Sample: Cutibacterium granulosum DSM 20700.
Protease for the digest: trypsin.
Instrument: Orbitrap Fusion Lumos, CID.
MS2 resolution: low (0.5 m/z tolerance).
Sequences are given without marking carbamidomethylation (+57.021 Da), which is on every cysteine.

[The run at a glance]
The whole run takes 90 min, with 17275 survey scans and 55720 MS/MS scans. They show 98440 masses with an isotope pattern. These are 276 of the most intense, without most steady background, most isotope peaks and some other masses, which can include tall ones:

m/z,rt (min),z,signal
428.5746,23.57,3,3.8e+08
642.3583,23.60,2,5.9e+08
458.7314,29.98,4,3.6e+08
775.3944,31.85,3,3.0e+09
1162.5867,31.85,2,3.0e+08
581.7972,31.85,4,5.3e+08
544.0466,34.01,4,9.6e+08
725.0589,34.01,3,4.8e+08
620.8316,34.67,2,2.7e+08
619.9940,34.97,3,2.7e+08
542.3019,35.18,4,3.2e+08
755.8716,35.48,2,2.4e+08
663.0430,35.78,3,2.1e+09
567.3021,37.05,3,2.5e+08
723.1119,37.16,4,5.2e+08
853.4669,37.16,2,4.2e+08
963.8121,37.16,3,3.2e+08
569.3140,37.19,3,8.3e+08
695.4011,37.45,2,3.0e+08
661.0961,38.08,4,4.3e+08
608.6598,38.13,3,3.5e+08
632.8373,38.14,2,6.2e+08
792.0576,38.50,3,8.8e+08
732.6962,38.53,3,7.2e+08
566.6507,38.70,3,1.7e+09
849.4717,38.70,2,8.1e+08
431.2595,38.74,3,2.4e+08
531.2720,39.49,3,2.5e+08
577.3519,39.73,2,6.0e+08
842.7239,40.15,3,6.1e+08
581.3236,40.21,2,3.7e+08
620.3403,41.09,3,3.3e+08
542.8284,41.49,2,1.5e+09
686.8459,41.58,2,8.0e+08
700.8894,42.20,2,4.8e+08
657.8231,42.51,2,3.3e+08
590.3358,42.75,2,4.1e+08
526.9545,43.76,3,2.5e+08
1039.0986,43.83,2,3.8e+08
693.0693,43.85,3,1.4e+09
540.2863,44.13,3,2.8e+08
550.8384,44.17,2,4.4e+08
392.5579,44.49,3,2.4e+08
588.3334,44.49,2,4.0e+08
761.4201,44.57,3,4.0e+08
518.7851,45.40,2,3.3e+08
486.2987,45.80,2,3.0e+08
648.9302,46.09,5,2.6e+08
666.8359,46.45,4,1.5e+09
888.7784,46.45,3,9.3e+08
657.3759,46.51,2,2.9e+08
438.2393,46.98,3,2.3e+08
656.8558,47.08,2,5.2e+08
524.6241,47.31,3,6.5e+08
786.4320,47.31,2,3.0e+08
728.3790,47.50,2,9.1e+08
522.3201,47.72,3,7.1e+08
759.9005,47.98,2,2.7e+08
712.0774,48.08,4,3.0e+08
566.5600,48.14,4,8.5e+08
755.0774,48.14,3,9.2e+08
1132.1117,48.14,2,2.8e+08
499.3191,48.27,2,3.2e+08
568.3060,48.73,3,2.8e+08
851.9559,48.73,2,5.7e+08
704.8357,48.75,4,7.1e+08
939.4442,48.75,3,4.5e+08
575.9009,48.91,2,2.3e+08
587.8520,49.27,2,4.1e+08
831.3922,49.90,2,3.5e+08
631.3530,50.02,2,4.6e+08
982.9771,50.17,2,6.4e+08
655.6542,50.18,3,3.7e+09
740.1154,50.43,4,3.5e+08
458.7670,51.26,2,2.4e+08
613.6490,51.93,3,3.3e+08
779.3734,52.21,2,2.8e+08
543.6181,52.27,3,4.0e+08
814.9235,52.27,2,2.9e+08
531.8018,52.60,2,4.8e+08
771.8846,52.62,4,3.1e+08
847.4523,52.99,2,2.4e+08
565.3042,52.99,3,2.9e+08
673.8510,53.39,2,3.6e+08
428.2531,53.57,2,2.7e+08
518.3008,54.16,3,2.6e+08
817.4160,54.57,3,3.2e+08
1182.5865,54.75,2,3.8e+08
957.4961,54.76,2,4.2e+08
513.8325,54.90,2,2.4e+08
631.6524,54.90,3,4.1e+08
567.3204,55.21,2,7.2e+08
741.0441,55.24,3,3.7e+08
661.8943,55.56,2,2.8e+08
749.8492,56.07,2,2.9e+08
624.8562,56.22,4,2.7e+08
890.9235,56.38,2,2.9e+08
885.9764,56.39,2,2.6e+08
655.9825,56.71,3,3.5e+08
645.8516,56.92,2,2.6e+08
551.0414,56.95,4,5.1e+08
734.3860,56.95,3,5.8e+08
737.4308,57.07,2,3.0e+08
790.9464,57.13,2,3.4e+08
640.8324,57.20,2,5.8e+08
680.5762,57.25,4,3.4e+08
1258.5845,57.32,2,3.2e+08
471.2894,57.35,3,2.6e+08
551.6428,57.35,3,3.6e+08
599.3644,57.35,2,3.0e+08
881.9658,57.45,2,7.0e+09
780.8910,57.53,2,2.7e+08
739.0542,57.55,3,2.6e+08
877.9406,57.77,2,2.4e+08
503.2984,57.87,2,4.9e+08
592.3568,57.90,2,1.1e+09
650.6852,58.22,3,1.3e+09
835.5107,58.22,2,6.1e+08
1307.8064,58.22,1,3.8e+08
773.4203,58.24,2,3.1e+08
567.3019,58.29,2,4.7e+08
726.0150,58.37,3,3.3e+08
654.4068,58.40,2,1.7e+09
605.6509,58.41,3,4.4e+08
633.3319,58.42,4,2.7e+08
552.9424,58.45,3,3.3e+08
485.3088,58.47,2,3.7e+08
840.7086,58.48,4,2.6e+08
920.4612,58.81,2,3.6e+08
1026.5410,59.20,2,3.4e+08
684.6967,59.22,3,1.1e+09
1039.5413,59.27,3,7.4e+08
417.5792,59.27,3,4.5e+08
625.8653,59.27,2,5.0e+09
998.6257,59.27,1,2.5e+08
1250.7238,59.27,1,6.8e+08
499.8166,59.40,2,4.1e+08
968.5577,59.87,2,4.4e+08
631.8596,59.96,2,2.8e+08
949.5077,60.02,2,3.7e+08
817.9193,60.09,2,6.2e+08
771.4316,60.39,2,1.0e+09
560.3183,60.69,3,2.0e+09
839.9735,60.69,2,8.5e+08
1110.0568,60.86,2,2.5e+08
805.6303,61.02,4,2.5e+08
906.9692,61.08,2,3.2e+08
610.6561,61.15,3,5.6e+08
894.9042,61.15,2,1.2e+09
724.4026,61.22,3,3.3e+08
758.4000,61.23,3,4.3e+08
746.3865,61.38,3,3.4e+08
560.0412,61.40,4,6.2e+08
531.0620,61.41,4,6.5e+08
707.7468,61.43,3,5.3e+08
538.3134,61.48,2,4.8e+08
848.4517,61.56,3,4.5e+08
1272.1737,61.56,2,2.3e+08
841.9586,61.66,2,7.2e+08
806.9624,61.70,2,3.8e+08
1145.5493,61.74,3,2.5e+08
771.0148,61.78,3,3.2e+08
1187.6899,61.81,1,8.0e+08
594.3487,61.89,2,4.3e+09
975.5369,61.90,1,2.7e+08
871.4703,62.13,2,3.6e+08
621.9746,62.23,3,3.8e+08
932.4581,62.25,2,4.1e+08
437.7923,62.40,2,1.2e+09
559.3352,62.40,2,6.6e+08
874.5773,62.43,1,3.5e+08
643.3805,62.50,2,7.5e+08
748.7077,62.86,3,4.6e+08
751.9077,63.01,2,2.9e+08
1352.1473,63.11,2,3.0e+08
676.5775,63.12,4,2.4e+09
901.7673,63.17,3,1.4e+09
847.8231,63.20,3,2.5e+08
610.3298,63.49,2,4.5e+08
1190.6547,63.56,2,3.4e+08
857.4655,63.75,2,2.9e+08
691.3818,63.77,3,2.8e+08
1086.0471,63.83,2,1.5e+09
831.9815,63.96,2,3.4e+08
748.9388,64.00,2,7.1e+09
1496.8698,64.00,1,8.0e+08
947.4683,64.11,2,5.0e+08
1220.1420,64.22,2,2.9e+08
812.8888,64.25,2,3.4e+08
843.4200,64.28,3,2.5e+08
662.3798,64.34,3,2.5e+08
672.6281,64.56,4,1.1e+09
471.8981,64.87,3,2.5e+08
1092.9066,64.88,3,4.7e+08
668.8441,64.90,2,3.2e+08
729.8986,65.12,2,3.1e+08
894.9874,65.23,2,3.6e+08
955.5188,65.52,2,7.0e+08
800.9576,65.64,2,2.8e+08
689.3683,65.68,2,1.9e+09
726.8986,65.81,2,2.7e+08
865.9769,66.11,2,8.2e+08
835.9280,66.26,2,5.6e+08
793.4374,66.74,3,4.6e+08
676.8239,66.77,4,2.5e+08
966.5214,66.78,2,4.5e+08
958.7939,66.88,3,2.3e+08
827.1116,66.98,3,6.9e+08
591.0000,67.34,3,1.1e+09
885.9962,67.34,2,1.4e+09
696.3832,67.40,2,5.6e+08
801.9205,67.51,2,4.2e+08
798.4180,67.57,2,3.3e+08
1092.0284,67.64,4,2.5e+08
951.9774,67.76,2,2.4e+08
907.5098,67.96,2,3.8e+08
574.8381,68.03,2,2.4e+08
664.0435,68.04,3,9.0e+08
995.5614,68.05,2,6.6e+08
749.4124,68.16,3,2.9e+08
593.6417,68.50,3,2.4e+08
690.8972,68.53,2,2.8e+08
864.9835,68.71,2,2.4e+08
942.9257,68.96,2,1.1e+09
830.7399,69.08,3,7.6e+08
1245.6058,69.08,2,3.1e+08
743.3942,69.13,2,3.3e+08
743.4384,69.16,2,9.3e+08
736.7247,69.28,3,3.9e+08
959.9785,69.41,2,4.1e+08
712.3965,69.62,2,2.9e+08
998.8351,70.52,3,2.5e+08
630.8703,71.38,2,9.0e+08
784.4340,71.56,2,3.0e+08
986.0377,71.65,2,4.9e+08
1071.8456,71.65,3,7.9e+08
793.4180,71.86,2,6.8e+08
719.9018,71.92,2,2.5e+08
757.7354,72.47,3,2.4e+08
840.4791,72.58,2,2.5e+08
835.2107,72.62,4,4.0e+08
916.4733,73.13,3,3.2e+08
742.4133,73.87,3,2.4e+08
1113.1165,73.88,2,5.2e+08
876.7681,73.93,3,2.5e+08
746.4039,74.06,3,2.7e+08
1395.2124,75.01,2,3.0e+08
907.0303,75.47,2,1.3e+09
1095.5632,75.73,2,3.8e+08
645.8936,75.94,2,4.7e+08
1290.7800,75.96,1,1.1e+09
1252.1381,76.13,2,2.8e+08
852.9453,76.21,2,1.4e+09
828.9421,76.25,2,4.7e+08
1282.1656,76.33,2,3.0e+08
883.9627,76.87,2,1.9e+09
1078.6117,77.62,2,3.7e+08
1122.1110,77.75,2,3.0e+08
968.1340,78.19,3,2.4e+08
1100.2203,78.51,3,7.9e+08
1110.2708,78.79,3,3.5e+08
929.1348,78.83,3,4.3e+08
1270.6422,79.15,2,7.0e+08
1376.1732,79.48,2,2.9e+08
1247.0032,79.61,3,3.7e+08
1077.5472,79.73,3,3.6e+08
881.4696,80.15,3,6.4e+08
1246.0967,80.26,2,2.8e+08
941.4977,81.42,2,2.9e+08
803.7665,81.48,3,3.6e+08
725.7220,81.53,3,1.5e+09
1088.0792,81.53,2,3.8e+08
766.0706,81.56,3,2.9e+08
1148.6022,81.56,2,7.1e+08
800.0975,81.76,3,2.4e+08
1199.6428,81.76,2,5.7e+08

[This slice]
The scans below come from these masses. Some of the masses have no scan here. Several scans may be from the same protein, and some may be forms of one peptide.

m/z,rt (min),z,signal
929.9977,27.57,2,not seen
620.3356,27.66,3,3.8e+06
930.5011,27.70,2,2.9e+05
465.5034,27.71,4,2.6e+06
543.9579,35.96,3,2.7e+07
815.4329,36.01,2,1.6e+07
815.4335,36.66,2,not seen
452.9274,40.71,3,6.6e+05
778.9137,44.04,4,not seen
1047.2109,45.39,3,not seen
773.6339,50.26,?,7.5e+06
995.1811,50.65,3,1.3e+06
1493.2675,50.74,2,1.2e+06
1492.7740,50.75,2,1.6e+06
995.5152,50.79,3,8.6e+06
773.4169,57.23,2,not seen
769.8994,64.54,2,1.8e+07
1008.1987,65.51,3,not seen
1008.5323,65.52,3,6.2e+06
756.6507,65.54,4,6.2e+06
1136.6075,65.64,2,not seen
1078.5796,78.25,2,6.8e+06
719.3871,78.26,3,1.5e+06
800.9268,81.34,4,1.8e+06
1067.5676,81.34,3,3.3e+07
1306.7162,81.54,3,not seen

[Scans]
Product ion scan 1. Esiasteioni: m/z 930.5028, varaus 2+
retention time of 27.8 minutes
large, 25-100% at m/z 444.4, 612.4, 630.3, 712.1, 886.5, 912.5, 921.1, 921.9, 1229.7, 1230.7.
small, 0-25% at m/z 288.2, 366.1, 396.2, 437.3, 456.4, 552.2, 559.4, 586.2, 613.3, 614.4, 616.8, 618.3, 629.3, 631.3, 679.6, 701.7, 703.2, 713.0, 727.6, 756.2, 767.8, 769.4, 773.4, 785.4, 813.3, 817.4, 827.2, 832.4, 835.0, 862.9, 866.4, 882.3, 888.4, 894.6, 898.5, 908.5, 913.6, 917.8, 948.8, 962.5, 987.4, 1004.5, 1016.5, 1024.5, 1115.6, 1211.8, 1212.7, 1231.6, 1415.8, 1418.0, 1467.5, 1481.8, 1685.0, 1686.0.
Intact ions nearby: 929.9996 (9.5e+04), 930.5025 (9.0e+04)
Ion assignments:
444.4  y3
559.4  y4
630.3  y5
712.1  y13++
769.4  y14++
437.3  b4
631.3  b6
817.4  b8
1229.7  b12
1415.8  b14
1685.0  b16
703.2  y13-H2O++
898.5  b9-H2O
921.1  precursor-H2O++
921.9  precursor-NH3++
1686.0  b16 iso1
Proposed sequence: LHADGHSVVVVDADLRR at M+1
Probability: 0.99
From: Chain length determinant protein (L860_05700, A0A9X5R0V8)

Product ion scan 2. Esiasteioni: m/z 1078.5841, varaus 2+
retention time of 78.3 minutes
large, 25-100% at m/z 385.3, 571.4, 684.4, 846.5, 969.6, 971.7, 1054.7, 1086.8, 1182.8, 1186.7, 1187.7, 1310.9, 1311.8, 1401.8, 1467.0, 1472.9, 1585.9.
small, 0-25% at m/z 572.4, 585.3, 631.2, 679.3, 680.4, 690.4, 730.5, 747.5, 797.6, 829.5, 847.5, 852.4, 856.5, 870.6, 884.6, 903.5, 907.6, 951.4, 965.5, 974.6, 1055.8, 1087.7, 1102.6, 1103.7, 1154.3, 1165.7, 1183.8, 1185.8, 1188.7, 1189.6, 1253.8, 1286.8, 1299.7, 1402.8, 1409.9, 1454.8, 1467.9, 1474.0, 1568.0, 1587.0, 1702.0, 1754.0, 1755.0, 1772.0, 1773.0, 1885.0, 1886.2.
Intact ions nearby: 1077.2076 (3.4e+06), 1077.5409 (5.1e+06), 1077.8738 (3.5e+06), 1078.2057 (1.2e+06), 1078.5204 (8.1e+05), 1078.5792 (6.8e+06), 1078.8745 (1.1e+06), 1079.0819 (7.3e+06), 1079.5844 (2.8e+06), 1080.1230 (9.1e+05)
Ion assignments:
797.6  y7
884.6  y8
971.7  y9
1086.8  y10
1187.7  y11
1286.8  y12
1401.8  y13
1472.9  y14
870.6  b9
969.6  b10
1885.0  b19
852.4  b9-H2O
385.3  y3 or b4
571.4  y5 or b6
684.4  b7 or y6
1454.8  y14-H2O or b15-H2O
1585.9  b16 or y15
1754.0  y17-H2O or b18-H2O
1772.0  y17 or b18
1087.7  y10 iso1
1188.7  y11 iso1
1402.8  y13 iso1
1474.0  y14 iso1
1886.2  b19 iso1
Proposed sequence: IGDVADLADVTDSSILSVIPR
Probability: 0.90
From: Chain length determinant protein (L860_05700, A0A9X5R0V8)

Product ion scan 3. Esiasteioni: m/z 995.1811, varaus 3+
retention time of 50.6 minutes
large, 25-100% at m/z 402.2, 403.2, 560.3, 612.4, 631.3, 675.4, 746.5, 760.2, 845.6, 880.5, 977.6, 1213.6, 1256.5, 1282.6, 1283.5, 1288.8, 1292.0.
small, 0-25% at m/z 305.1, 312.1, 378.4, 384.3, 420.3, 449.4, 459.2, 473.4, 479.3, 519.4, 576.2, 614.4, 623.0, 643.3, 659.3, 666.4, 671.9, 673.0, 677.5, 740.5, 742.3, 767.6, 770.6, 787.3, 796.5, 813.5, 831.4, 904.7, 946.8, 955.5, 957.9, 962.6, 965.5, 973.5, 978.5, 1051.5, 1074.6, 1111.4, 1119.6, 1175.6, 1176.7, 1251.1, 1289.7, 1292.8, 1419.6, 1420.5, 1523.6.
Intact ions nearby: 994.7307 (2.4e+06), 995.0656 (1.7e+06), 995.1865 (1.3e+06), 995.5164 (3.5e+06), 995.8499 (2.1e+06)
Ion assignments:
402.2  y4
473.4  y5
560.3  y6
675.4  y7
746.5  y8
845.6  y9
973.5  y10
1074.6  y11
1175.6  y12
1288.8  y13
770.6  b8
1051.5  b11
1119.6  b23++
1256.5  b26++
1292.0  b27++
1419.6  b30++
384.3  y4-H2O
946.8  b20-H2O++
614.4  a7
955.5  b20++ or y10-H2O
403.2  y4 iso1
1176.7  y12 iso1
1289.7  y13 iso1
Proposed sequence: SAPDVDGKPALSVANSSVITTQVADSAPSAK
Probability: 0.90
From: Chain length determinant protein (L860_05700, A0A9X5R0V8)

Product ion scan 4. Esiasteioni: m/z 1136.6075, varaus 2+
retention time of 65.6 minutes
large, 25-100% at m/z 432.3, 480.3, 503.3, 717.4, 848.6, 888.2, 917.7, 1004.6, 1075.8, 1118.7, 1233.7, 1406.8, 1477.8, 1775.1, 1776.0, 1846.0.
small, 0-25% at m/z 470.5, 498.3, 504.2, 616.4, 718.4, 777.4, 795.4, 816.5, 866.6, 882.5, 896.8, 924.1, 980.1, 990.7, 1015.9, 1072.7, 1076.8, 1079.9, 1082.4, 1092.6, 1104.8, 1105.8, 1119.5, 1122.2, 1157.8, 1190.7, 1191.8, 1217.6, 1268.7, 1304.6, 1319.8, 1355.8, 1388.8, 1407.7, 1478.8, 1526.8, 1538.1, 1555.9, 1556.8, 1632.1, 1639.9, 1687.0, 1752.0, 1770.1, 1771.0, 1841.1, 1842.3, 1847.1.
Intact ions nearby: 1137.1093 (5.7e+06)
Ion assignments:
432.3  y4
503.3  y5
616.4  y6
717.4  y7
816.5  y8
917.7  y9
1004.6  y10
1075.8  y11
1190.7  y12
1319.8  y13
1406.8  y14
1477.8  y15
1775.1  y18
888.2  y18++
1846.0  y19
980.1  y20++
498.3  b5
866.6  b9
1268.7  b13
1355.8  b14
1555.9  b16
1770.1  b18
1841.1  b19
1388.8  y14-H2O
480.3  b5-H2O
848.6  b9-H2O
1752.0  b18-H2O
470.5  a5
504.2  y5 iso1
718.4  y7 iso1
1076.8  y11 iso1
1191.8  y12 iso1
1407.7  y14 iso1
1478.8  y15 iso1
1556.8  b16 iso1
1771.0  b18 iso1
1776.0  y18 iso1
1842.3  b19 iso1
1847.1  y19 iso1
Proposed sequence: TVLLAPSLASEDASTVTLAAADR
Probability: 0.99
From: Chain length determinant protein (L860_05700, A0A9X5R0V8)

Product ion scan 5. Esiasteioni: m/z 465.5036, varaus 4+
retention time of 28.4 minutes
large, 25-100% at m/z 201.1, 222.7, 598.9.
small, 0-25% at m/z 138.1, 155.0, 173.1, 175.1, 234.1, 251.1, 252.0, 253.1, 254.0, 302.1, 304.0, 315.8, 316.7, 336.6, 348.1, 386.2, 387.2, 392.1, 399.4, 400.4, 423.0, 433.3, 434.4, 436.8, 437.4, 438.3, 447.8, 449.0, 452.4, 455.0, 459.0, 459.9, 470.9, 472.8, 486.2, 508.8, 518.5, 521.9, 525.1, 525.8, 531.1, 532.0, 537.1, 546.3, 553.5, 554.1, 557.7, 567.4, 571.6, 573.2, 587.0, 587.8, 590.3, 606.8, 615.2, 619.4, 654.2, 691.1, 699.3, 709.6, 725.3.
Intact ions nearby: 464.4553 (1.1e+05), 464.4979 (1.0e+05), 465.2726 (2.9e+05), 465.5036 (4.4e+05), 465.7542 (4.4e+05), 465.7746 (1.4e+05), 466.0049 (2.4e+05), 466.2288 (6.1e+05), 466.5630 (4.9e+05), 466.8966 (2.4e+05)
Ion assignments:
175.1  y1
222.7  y3++
315.8  y5++
521.9  y9++
537.1  y15+++
251.1  b2
459.0  b9++
531.1  y15-H2O+++
615.2  y11++ or b12++
Proposed sequence: LHADGHSVVVVDADLRR
Probability: 0.99
From: Chain length determinant protein (L860_05700, A0A9X5R0V8)

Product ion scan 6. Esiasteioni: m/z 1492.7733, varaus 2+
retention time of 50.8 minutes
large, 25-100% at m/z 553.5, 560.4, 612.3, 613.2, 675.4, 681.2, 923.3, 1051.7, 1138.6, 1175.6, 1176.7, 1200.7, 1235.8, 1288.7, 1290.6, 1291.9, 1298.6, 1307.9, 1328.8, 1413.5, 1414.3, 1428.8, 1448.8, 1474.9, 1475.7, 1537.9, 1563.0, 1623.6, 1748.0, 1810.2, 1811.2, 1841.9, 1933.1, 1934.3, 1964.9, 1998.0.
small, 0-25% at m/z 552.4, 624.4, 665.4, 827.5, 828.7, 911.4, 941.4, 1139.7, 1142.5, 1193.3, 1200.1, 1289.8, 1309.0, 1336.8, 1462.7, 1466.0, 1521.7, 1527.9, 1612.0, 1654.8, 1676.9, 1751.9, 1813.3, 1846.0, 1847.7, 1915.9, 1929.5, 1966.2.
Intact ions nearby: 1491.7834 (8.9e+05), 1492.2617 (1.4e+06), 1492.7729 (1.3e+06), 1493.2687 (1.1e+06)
Ion assignments:
560.4  y6
675.4  y7
1175.6  y12
1288.7  y13
1474.9  y15
1846.0  y19
1933.1  y20
1413.5  y29++
1448.8  y30++
1051.7  b11
1138.6  b12
1291.9  b27++
827.5  y9-H2O
1915.9  y20-NH3
624.4  b7-H2O
1290.6  b14-H2O
1176.7  y12 iso1
1289.8  y13 iso1
1934.3  y20 iso1
Proposed sequence: SAPDVDGKPALSVANSSVITTQVADSAPSAK at M+1
Probability: 0.60
Also possible: SAPDVDGKPALSVAN(+0.98)SSVITTQVADSAPSAK (confidence 0.20); SAPDVDGKPALSVANSSVITTQ(+0.98)VADSAPSAK (confidence 0.05)
The 1 Da shift has two readings: isotope or deamidation.
From: Chain length determinant protein (L860_05700, A0A9X5R0V8)

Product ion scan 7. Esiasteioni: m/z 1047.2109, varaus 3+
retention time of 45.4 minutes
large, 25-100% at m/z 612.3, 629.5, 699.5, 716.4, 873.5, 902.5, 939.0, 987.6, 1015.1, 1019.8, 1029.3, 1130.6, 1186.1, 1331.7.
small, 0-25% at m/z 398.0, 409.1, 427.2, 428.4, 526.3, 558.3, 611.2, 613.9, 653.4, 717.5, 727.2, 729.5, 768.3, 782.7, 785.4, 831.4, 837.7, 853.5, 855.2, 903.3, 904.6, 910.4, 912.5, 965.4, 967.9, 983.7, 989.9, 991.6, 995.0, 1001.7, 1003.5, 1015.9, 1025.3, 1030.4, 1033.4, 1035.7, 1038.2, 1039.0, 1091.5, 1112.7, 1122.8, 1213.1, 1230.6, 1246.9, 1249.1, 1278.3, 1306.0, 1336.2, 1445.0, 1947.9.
Against scan 3, the neutral mass is about 156.09 Da heavier. Shifted by that mass: that scan's y4 to 558.3 (y5 here), y5 to 629.5 (y6 here), y6 to 716.4 (y7 here), y7 to 831.4 (y8 here), y8 to 902.5 (y9 here).
Ion assignments:
558.3  y5
629.5  y6
716.4  y7
831.4  y8
902.5  y9
1230.6  y12
1331.7  y13
1186.1  y24++
1278.3  y26++
1336.2  y27++
526.3  b11++
612.3  y6-NH3
699.5  y7-NH3
1112.7  y11-NH3
1001.7  y20++ or y10
717.5  y7 iso1
Proposed sequence: SAPDVDGKPALSVANSSVITTQVADSAPSAKR
Probability: 0.90
From: Chain length determinant protein (L860_05700, A0A9X5R0V8)

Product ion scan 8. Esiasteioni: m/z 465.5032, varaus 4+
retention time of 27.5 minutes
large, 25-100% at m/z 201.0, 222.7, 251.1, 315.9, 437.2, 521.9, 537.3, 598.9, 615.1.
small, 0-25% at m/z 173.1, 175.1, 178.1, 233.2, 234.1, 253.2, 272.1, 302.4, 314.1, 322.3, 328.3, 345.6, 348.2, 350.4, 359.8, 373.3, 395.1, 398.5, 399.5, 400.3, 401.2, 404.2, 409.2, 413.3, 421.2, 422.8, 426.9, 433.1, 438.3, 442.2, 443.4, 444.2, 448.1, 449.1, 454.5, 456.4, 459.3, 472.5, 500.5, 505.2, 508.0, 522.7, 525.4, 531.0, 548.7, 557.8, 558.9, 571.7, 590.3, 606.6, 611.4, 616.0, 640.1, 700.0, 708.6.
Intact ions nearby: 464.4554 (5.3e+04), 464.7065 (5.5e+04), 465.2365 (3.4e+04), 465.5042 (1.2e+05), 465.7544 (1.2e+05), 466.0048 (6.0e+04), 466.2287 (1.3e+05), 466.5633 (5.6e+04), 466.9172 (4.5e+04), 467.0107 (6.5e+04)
Same precursor as scan 5. The peaks in common include scan 5's b2, y1, y3++, y9++ and y15+++.
Ion assignments:
175.1  y1
222.7  y3++
521.9  y9++
615.1  y11++
537.3  y15+++
251.1  b2
322.3  b3
437.2  b4
359.8  b7++
557.8  b11++
708.6  b14++
314.1  y2-NH3
233.2  b2-H2O
315.9  y5++ or b6++
409.2  b8++ or a4
438.3  b4 iso1
Proposed sequence: LHADGHSVVVVDADLRR
Probability: 0.99
From: Chain length determinant protein (L860_05700, A0A9X5R0V8)

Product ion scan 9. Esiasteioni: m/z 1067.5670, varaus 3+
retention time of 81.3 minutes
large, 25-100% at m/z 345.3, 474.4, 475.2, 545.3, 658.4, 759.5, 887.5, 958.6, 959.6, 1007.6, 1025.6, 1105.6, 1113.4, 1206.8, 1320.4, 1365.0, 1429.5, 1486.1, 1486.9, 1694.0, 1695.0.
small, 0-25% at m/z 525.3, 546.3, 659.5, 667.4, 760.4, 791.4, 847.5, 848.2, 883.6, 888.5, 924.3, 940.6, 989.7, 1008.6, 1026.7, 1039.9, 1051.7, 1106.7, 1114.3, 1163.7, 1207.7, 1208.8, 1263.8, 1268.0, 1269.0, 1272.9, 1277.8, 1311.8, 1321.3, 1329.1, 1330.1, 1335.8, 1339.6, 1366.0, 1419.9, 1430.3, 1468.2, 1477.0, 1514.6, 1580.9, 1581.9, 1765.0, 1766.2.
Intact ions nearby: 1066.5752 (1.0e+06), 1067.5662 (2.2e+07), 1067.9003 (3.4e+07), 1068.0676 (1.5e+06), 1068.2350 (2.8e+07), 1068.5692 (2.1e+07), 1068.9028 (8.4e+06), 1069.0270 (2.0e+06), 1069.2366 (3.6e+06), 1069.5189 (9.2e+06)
Ion assignments:
345.3  y3
474.4  y4
545.3  y5
658.4  y6
759.5  y7
887.5  y8
958.6  y9
1105.6  y10
1206.8  y11
1335.8  y12
1268.0  y25++
525.3  b6
667.4  b8
1025.6  b12
1580.9  b18
791.4  b18++
1694.0  b19
847.5  b19++
1765.0  b20
940.6  y9-H2O
1007.6  b12-H2O
1113.4  b24-H2O++
1419.9  b30-H2O++
475.2  y4 iso1
546.3  y5 iso1
659.5  y6 iso1
760.4  y7 iso1
888.5  y8 iso1
959.6  y9 iso1
1008.6  b12-H2O iso1
1106.7  y10 iso1
1207.7  y11 iso1
1581.9  b18 iso1
1766.2  b20 iso1
Proposed sequence: SGAPIVAAGTTVGNAAELLATETFAQTLAELGR
Probability: 0.99
From: Chain length determinant protein (L860_05700, A0A9X5R0V8)

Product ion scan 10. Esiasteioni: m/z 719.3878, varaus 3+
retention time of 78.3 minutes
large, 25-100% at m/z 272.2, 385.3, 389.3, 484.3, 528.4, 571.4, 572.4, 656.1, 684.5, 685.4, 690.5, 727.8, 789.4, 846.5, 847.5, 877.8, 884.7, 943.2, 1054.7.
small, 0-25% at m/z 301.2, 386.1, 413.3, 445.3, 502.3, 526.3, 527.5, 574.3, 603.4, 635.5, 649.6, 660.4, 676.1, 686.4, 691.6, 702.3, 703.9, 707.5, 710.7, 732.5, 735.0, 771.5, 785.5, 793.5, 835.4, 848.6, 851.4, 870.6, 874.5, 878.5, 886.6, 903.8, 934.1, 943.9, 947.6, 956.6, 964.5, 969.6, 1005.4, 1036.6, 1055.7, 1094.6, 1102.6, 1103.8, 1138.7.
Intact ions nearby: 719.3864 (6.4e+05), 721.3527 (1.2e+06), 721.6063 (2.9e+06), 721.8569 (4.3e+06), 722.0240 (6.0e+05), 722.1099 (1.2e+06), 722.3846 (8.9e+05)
Same neutral mass as scan 2, in a different charge state and at about the same time. The peaks in common include scan 2's b9, b10 and y8.
Ion assignments:
272.2  y2
484.3  y4
571.4  y5
684.5  y6
884.7  y8
870.6  b9
969.6  b10
943.2  b19++
934.1  b19-H2O++
385.3  y3 or b4
793.5  y15++ or b16++
877.8  b18-H2O++ or y17-H2O++
886.6  y17++ or b18++
572.4  y5 iso1
685.4  y6 iso1
Proposed sequence: IGDVADLADVTDSSILSVIPR
Probability: 0.90
From: Chain length determinant protein (L860_05700, A0A9X5R0V8)

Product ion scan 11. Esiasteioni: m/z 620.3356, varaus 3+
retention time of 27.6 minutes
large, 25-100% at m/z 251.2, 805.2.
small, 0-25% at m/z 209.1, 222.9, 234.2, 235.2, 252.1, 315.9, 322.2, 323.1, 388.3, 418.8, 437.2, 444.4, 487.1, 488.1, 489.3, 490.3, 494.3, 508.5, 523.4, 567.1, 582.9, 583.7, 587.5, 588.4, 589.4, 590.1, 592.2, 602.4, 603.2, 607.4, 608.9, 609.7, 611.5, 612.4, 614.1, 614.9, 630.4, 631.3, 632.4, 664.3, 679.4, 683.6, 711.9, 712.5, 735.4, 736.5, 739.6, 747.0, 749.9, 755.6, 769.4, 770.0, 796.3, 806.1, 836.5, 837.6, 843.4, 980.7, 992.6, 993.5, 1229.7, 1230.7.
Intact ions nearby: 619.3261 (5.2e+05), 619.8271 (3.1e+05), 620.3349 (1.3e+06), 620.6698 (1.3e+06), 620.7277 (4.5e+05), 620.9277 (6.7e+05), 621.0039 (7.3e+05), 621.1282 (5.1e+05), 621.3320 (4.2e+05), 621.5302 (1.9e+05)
Same neutral mass as scan 8, in a different charge state and at about the same time. Recurring here: scan 8's b2, b3, b4 and y3++.
Ion assignments:
444.4  y3
222.9  y3++
630.4  y5
683.6  y12++
711.9  y13++
769.4  y14++
805.2  y15++
582.9  y16+++
251.2  b2
322.2  b3
437.2  b4
494.3  b5
631.3  b6
508.5  b10++
1229.7  b12
234.2  b2-NH3
1230.7  b12 iso1
Proposed sequence: LHADGHSVVVVDADLRR
Probability: 0.99
From: Chain length determinant protein (L860_05700, A0A9X5R0V8)

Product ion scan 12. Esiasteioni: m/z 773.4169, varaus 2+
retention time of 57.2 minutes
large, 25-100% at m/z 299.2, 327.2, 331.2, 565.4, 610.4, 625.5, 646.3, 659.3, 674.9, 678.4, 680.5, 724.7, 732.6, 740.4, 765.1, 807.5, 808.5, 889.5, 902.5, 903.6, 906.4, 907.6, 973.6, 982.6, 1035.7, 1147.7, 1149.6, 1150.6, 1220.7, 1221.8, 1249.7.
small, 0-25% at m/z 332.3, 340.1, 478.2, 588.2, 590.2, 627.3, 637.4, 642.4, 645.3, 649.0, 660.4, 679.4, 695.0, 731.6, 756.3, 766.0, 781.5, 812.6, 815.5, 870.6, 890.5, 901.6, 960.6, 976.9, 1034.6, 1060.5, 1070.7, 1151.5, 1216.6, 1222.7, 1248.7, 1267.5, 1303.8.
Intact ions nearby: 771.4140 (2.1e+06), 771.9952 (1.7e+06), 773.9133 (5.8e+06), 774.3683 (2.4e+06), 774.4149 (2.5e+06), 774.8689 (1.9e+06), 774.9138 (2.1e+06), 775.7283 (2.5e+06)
Ion assignments:
731.6  y7
901.6  y9
299.2  b4
645.3  b8
815.5  b10
902.5  b11
627.3  b8-H2O or y6-NH3
Proposed sequence: AAGVTSSAGLSDLLAGR
Probability: 0.90
From: Chain length determinant protein (L860_05700, A0A9X5R0V8)

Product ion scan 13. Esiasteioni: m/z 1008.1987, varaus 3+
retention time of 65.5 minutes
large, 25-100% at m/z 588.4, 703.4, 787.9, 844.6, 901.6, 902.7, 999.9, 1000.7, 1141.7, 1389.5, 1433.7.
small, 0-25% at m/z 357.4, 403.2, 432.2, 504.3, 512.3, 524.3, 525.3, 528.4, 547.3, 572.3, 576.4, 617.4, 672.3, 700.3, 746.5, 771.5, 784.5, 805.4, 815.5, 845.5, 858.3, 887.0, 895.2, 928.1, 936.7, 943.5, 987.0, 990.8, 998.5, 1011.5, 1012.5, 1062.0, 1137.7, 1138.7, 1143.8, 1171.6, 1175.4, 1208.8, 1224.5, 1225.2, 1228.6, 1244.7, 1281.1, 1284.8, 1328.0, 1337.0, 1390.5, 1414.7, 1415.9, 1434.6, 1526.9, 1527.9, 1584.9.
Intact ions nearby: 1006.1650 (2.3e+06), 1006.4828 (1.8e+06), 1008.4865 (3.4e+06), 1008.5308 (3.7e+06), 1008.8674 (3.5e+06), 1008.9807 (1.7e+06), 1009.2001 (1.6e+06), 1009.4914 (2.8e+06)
Ion assignments:
844.6  y8
901.6  y9
1137.7  y11
1208.8  y12
1337.0  y13
805.4  y15++
1141.7  y21++
1433.7  y26++
1171.6  b10
1284.8  b11
1526.9  b13
943.5  b16++
746.5  b20+++
1175.4  b21++
1281.1  b23++
1389.5  b25++
845.5  y8 iso1
902.7  y9 iso1
1138.7  y11 iso1
Proposed sequence: RSQLQQTLESLELCQAHVGGLVLTDAR
Probability: 0.99
From: Chain length determinant protein (L860_05700, A0A9X5R0V8)

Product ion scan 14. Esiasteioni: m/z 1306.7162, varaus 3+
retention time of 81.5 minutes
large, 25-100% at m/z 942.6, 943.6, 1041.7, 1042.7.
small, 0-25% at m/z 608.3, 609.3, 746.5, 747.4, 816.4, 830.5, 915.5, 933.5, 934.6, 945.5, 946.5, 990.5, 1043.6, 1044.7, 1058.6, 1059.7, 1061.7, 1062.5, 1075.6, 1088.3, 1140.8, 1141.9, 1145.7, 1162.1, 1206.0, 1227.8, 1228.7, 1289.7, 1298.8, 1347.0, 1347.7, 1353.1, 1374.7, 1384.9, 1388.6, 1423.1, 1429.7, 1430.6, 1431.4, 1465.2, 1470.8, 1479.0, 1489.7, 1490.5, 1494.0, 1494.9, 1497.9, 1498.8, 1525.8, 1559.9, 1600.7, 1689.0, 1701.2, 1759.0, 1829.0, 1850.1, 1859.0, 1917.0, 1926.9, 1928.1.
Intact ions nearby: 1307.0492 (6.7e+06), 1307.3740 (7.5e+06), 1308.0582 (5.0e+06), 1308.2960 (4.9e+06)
Ion assignments:
746.5  y7
942.6  y9
1041.7  y10
1140.8  y11
1227.8  y12
1298.8  y13
1429.7  y28++
608.3  b5
933.5  b8
990.5  b9
1061.7  b10
1384.9  b13
816.4  b7-H2O
1430.6  b28-H2O++
934.6  b8 iso1
943.6  y9 iso1
1042.7  y10 iso1
1062.5  b10 iso1
1141.9  y11 iso1
1228.7  y12 iso1
Proposed sequence: EYDTVLLVGAPLLTYTDSSVIAAQVASVVPVVQSGTVR
Probability: 0.90
From: Chain length determinant protein (L860_05700, A0A9X5R0V8)

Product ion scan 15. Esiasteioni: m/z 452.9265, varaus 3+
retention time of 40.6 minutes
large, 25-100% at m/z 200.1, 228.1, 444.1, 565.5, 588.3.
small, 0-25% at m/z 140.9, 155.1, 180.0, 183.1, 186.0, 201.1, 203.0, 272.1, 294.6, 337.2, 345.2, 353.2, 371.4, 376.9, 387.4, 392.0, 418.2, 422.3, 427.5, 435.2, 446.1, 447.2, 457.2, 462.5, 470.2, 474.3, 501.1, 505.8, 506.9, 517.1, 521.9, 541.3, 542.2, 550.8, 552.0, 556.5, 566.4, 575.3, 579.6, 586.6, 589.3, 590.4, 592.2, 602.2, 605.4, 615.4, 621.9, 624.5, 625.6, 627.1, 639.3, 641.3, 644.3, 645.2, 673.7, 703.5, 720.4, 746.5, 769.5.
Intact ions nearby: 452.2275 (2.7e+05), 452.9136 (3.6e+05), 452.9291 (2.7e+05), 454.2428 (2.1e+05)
Ion assignments:
345.2  y3
588.3  y5
294.6  y5++
392.0  y7++
565.5  y10++
621.9  y11++
228.1  b2
575.3  b5
769.5  b7
444.1  b4-H2O
200.1  a2
447.2  precursor-H2O+++
589.3  y5 iso1
Proposed sequence: NLSFIPPKDGLR
Probability: 0.99
From: Chain length determinant protein (L860_05700, A0A9X5R0V8)

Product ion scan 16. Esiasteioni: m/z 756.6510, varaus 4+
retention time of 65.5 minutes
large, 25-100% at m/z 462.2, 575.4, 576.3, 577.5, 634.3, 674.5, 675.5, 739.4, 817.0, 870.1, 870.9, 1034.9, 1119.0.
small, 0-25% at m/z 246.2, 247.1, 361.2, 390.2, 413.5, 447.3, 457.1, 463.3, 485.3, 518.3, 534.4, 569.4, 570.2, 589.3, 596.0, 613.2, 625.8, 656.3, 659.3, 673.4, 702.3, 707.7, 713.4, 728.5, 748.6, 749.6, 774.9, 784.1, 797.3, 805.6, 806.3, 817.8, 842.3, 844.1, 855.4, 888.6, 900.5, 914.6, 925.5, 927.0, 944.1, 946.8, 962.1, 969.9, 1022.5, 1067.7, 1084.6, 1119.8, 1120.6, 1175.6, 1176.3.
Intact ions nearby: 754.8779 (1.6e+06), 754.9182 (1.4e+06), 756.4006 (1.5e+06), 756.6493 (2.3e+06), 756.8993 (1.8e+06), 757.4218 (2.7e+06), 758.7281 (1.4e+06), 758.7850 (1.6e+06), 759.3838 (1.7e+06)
Ion assignments:
246.2  y2
361.2  y3
462.2  y4
575.4  y5
674.5  y6
569.4  y11++
805.6  y15++
870.1  y16++
969.9  y18++
1034.9  y19++
485.3  b4
1084.6  b9
844.1  b14++
1119.0  b20++
817.0  b22+++
1120.6  y11-NH3
713.4  a6
463.3  y4 iso1
576.3  y5 iso1
Proposed sequence: RSQLQQTLESLELCQAHVGGLVLTDAR at M+1
Probability: 0.80
Also possible: RSQLQQTLESLELCQ(+0.98)AHVGGLVLTDAR (confidence 0.20)
The 1 Da shift has two readings: isotope or deamidation.
From: Chain length determinant protein (L860_05700, A0A9X5R0V8)

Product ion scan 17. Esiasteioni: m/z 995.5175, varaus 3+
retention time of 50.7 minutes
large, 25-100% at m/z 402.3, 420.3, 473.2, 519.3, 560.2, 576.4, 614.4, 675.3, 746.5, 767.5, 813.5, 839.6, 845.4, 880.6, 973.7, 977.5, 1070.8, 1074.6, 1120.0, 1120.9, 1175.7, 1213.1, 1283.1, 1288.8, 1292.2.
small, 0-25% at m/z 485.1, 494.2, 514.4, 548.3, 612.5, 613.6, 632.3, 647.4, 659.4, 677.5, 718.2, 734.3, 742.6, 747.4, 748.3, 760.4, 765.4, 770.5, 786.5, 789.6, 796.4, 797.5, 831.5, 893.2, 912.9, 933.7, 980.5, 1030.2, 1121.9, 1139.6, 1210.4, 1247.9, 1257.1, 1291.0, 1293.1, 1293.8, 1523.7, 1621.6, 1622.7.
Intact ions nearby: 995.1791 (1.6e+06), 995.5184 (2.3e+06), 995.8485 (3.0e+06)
Relative to scan 3, this peptide measures about 1.01 Da heavier. Recurring here: that scan's y6, y7, y8, y9, y10, y11, y12 and y13.
Ion assignments:
402.3  y4
473.2  y5
560.2  y6
675.3  y7
746.5  y8
845.4  y9
973.7  y10
1074.6  y11
1175.7  y12
1288.8  y13
770.5  b8
1070.8  b22++
1120.0  b23++
1213.1  b25++
1292.2  b27++
1247.9  b26-H2O++
747.4  y8 iso1
Proposed sequence: SAPDVDGKPALSVAN(+0.98)SSVITTQVADSAPSAK
Probability: 0.70
Also possible: SAPDVDGKPALSVANSSVITTQVADSAPSAK at M+1 (confidence 0.20)
The 1 Da shift has two readings: isotope or deamidation.
From: Chain length determinant protein (L860_05700, A0A9X5R0V8)

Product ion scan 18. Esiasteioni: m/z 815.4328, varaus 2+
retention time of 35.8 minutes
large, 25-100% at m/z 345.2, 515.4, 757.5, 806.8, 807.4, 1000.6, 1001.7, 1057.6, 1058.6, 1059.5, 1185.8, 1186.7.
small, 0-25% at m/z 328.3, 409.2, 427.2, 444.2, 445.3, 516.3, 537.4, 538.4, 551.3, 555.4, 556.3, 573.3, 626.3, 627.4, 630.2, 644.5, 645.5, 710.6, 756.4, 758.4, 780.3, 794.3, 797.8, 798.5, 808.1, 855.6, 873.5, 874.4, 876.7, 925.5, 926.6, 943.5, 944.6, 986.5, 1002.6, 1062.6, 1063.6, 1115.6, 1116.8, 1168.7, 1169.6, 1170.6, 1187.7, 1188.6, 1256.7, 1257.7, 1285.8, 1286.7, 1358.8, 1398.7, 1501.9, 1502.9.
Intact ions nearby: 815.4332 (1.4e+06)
Ion assignments:
345.2  y3
515.4  y5
644.5  y6
757.5  y7
943.5  y9
1000.6  y10
1057.6  y11
1185.8  y12
1256.7  y13
1501.9  y16
445.3  b5
573.3  b6
630.2  b7
873.5  b10
986.5  b11
1115.6  b12
1186.7  b13
1398.7  b15
328.3  y3-NH3
626.3  y6-H2O
925.5  y9-H2O
926.6  y9-NH3
555.4  b6-H2O
556.3  b6-NH3
427.2  b5-H2O or y4-NH3
444.2  y4 or y8++
806.8  precursor-H2O++
516.3  y5 iso1
645.5  y6 iso1
874.4  b10 iso1
944.6  y9 iso1
1058.6  y11 iso1
1187.7  b13 iso1
1257.7  y13 iso1
1502.9  y16 iso1
Proposed sequence: KGSTAQGGGELEAVLGR
Probability: 0.99
From: Chain length determinant protein (L860_05700, A0A9X5R0V8)

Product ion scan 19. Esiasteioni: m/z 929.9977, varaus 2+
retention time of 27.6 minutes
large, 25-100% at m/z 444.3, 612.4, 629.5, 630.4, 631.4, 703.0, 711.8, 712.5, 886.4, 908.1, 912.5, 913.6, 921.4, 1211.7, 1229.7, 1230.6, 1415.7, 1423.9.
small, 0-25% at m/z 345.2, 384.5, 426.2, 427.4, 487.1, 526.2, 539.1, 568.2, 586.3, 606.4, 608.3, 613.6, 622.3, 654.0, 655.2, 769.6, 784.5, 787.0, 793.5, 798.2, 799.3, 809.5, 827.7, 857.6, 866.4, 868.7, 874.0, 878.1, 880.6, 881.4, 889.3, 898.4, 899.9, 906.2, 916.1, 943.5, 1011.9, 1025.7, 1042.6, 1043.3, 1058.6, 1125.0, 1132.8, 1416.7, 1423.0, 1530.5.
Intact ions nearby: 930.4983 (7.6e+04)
The same neutral mass as scan 11, in a different charge state and at about the same time. Shared peaks include scan 11's b12, y3, y13++ and y14++.
Ion assignments:
444.3  y3
943.5  y8
1042.6  y9
711.8  y13++
769.6  y14++
1229.7  b12
1415.7  b14
612.4  y5-H2O
703.0  y13-H2O++
898.4  b9-H2O
1211.7  y11-NH3 or b12-H2O
921.4  precursor-H2O++
613.6  y5-H2O iso1
1230.6  b12 iso1
1416.7  b14 iso1
Proposed sequence: LHADGHSVVVVDADLRR
Probability: 0.90
From: Chain length determinant protein (L860_05700, A0A9X5R0V8)

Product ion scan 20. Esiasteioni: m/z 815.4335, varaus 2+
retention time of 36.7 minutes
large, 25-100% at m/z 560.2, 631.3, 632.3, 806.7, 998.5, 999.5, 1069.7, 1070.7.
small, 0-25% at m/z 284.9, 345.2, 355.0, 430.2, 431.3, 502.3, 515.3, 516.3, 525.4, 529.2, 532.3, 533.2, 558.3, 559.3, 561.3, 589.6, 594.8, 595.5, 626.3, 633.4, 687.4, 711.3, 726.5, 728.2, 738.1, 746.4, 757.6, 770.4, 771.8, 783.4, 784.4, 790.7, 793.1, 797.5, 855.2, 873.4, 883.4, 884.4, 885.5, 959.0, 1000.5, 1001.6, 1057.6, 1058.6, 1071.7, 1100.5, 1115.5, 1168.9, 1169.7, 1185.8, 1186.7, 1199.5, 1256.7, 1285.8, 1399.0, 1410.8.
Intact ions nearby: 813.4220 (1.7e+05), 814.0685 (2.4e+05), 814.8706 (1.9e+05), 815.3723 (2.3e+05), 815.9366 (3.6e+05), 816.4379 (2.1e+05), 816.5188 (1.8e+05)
Same precursor as scan 18. Recurring here: scan 18's b10, b12, y3, y5, y7, y11, y12 and y13.
Ion assignments:
345.2  y3
515.3  y5
757.6  y7
1057.6  y11
1185.8  y12
1256.7  y13
687.4  b8
873.4  b10
1115.5  b12
1285.8  b14
626.3  y6-H2O
726.5  b9-H2O
1169.7  b13-NH3
806.7  precursor-H2O++
516.3  y5 iso1
1058.6  y11 iso1
Proposed sequence: KGSTAQGGGELEAVLGR
Probability: 0.99
From: Chain length determinant protein (L860_05700, A0A9X5R0V8)

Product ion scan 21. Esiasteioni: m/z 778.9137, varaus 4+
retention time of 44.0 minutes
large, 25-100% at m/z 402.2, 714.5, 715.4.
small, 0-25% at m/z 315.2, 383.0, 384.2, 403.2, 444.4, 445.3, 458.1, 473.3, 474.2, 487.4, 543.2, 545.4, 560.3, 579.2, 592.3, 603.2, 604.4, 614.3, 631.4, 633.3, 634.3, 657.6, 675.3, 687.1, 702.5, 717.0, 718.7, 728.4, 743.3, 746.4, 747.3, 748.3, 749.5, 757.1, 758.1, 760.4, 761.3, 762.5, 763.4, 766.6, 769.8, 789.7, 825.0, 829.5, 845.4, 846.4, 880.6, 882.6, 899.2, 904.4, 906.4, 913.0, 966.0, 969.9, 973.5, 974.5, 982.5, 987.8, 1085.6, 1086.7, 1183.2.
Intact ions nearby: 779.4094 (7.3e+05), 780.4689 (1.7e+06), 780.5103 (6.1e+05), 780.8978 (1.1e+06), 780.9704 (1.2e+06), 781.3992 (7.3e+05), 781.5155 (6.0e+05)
Ion assignments:
402.2  y4
473.3  y5
560.3  y6
675.3  y7
746.4  y8
845.4  y9
973.5  y10
543.2  y6-NH3
728.4  y8-H2O
403.2  y4 iso1
Proposed sequence: KSAPDVDGKPALSVANSSVITTQVADSAPSAK at M+1
Probability: 0.80
Also possible: KSAPDVDGKPALSVAN(+0.98)SSVITTQVADSAPSAK (confidence 0.10)
The 1 Da shift has two readings: isotope or deamidation.
From: Chain length determinant protein (L860_05700, A0A9X5R0V8)

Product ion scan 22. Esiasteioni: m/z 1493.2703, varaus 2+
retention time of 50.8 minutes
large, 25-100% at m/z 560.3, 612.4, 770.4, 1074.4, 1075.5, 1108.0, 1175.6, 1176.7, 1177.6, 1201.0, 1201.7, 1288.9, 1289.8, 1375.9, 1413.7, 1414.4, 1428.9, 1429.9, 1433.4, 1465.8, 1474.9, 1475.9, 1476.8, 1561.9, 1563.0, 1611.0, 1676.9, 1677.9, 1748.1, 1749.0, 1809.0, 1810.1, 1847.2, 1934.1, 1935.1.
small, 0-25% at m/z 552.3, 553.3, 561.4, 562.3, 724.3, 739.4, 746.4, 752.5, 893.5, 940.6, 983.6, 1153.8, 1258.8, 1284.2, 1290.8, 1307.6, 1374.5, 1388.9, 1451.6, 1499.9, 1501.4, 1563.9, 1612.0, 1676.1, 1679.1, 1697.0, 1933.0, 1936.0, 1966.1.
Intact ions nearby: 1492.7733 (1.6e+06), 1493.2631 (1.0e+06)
Ion assignments:
560.3  y6
746.4  y8
1176.7  y12
1289.8  y13
1388.9  y14
1475.9  y15
1563.0  y16
1676.9  y17
1748.1  y18
1847.2  y19
1934.1  y20
1201.0  y25++
1413.7  y29++
770.4  b8
1809.0  b19
752.5  b8-H2O
561.4  y6 iso1
1177.6  y12 iso1
1476.8  y15 iso1
1563.9  y16 iso1
1749.0  y18 iso1
1810.1  b19 iso1
1935.1  y20 iso1
Proposed sequence: SAPDVDGKPALSVANSSVITTQ(+0.98)VADSAPSAK at M+1
Probability: 0.50
Also possible: SAPDVDGKPALSVAN(+0.98)SSVITTQVADSAPSAK at M+1 (confidence 0.40)
From: Chain length determinant protein (L860_05700, A0A9X5R0V8)

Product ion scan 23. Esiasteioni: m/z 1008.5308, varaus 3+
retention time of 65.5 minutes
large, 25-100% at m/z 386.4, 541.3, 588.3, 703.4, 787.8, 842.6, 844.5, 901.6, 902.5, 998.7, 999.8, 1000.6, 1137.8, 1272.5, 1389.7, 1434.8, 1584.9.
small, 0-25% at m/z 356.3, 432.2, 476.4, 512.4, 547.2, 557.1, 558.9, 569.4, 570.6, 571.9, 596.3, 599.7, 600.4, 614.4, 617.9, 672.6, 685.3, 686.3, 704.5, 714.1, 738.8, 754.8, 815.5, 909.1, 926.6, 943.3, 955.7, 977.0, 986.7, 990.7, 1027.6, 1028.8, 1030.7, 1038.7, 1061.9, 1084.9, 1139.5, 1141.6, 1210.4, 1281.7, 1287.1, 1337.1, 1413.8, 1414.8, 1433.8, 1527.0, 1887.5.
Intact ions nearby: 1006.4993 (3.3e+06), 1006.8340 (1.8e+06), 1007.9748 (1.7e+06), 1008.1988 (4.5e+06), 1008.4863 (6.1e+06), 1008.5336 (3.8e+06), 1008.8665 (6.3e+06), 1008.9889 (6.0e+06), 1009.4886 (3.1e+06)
Ion assignments:
787.8  y7
844.5  y8
901.6  y9
1000.6  y10
1137.8  y11
569.4  y11++
926.6  y17++
1141.6  y21++
1433.8  y26++
842.6  b7
955.7  b8
1413.8  b12
1527.0  b13
1061.9  b18++
1389.7  b25++
596.3  b5-NH3
1272.5  b23-H2O++
902.5  y9 iso1
1414.8  b12 iso1
Proposed sequence: RSQLQQTLESLELCQAHVGGLVLTDAR at M+1
Probability: 0.90
From: Chain length determinant protein (L860_05700, A0A9X5R0V8)

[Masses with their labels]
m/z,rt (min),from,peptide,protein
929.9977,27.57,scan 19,LHADGHSVVVVDADLRR,Chain length determinant protein (A0A9X5R0V8)
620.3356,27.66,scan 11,LHADGHSVVVVDADLRR,Chain length determinant protein (A0A9X5R0V8)
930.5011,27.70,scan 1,LHADGHSVVVVDADLRR at M+1,Chain length determinant protein (A0A9X5R0V8)
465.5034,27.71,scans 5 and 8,LHADGHSVVVVDADLRR,Chain length determinant protein (A0A9X5R0V8)
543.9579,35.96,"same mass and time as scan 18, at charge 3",KGSTAQGGGELEAVLGR,Chain length determinant protein (A0A9X5R0V8)
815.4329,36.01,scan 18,KGSTAQGGGELEAVLGR,Chain length determinant protein (A0A9X5R0V8)
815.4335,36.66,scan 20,KGSTAQGGGELEAVLGR,Chain length determinant protein (A0A9X5R0V8)
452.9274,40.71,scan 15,NLSFIPPKDGLR,Chain length determinant protein (A0A9X5R0V8)
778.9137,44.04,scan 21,KSAPDVDGKPALSVANSSVITTQVADSAPSAK at M+1 (uncertain),Chain length determinant protein (A0A9X5R0V8)
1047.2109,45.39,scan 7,SAPDVDGKPALSVANSSVITTQVADSAPSAKR,Chain length determinant protein (A0A9X5R0V8)
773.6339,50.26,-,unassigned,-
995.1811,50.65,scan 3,SAPDVDGKPALSVANSSVITTQVADSAPSAK,Chain length determinant protein (A0A9X5R0V8)
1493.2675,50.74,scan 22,SAPDVDGKPALSVANSSVITTQ(+0.98)VADSAPSAK at M+1 (uncertain),Chain length determinant protein (A0A9X5R0V8)
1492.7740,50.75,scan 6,SAPDVDGKPALSVANSSVITTQVADSAPSAK at M+1 (uncertain),Chain length determinant protein (A0A9X5R0V8)
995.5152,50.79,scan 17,SAPDVDGKPALSVAN(+0.98)SSVITTQVADSAPSAK (uncertain),Chain length determinant protein (A0A9X5R0V8)
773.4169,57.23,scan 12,AAGVTSSAGLSDLLAGR,Chain length determinant protein (A0A9X5R0V8)
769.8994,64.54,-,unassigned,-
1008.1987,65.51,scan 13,RSQLQQTLESLELCQAHVGGLVLTDAR,Chain length determinant protein (A0A9X5R0V8)
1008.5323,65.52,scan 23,RSQLQQTLESLELCQAHVGGLVLTDAR at M+1,Chain length determinant protein (A0A9X5R0V8)
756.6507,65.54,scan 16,RSQLQQTLESLELCQAHVGGLVLTDAR at M+1 (uncertain),Chain length determinant protein (A0A9X5R0V8)
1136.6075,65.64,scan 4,TVLLAPSLASEDASTVTLAAADR,Chain length determinant protein (A0A9X5R0V8)
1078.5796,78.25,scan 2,IGDVADLADVTDSSILSVIPR,Chain length determinant protein (A0A9X5R0V8)
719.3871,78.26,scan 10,IGDVADLADVTDSSILSVIPR,Chain length determinant protein (A0A9X5R0V8)
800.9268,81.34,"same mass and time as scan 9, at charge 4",SGAPIVAAGTTVGNAAELLATETFAQTLAELGR,Chain length determinant protein (A0A9X5R0V8)
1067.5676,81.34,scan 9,SGAPIVAAGTTVGNAAELLATETFAQTLAELGR,Chain length determinant protein (A0A9X5R0V8)
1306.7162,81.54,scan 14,EYDTVLLVGAPLLTYTDSSVIAAQVASVVPVVQSGTVR,Chain length determinant protein (A0A9X5R0V8)

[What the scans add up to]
- Scans 1, 2, 3, 4, 5, 6, 7, 8, 9, 10, 11, 12, 13, 14, 15, 16, 17, 18, 19, 20, 21, 22 and 23: 12 peptides of Chain length determinant protein (L860_05700, A0A9X5R0V8). These scans cover residues 129-161, 188-277, 283-299 and 310-407 of its 420 residues.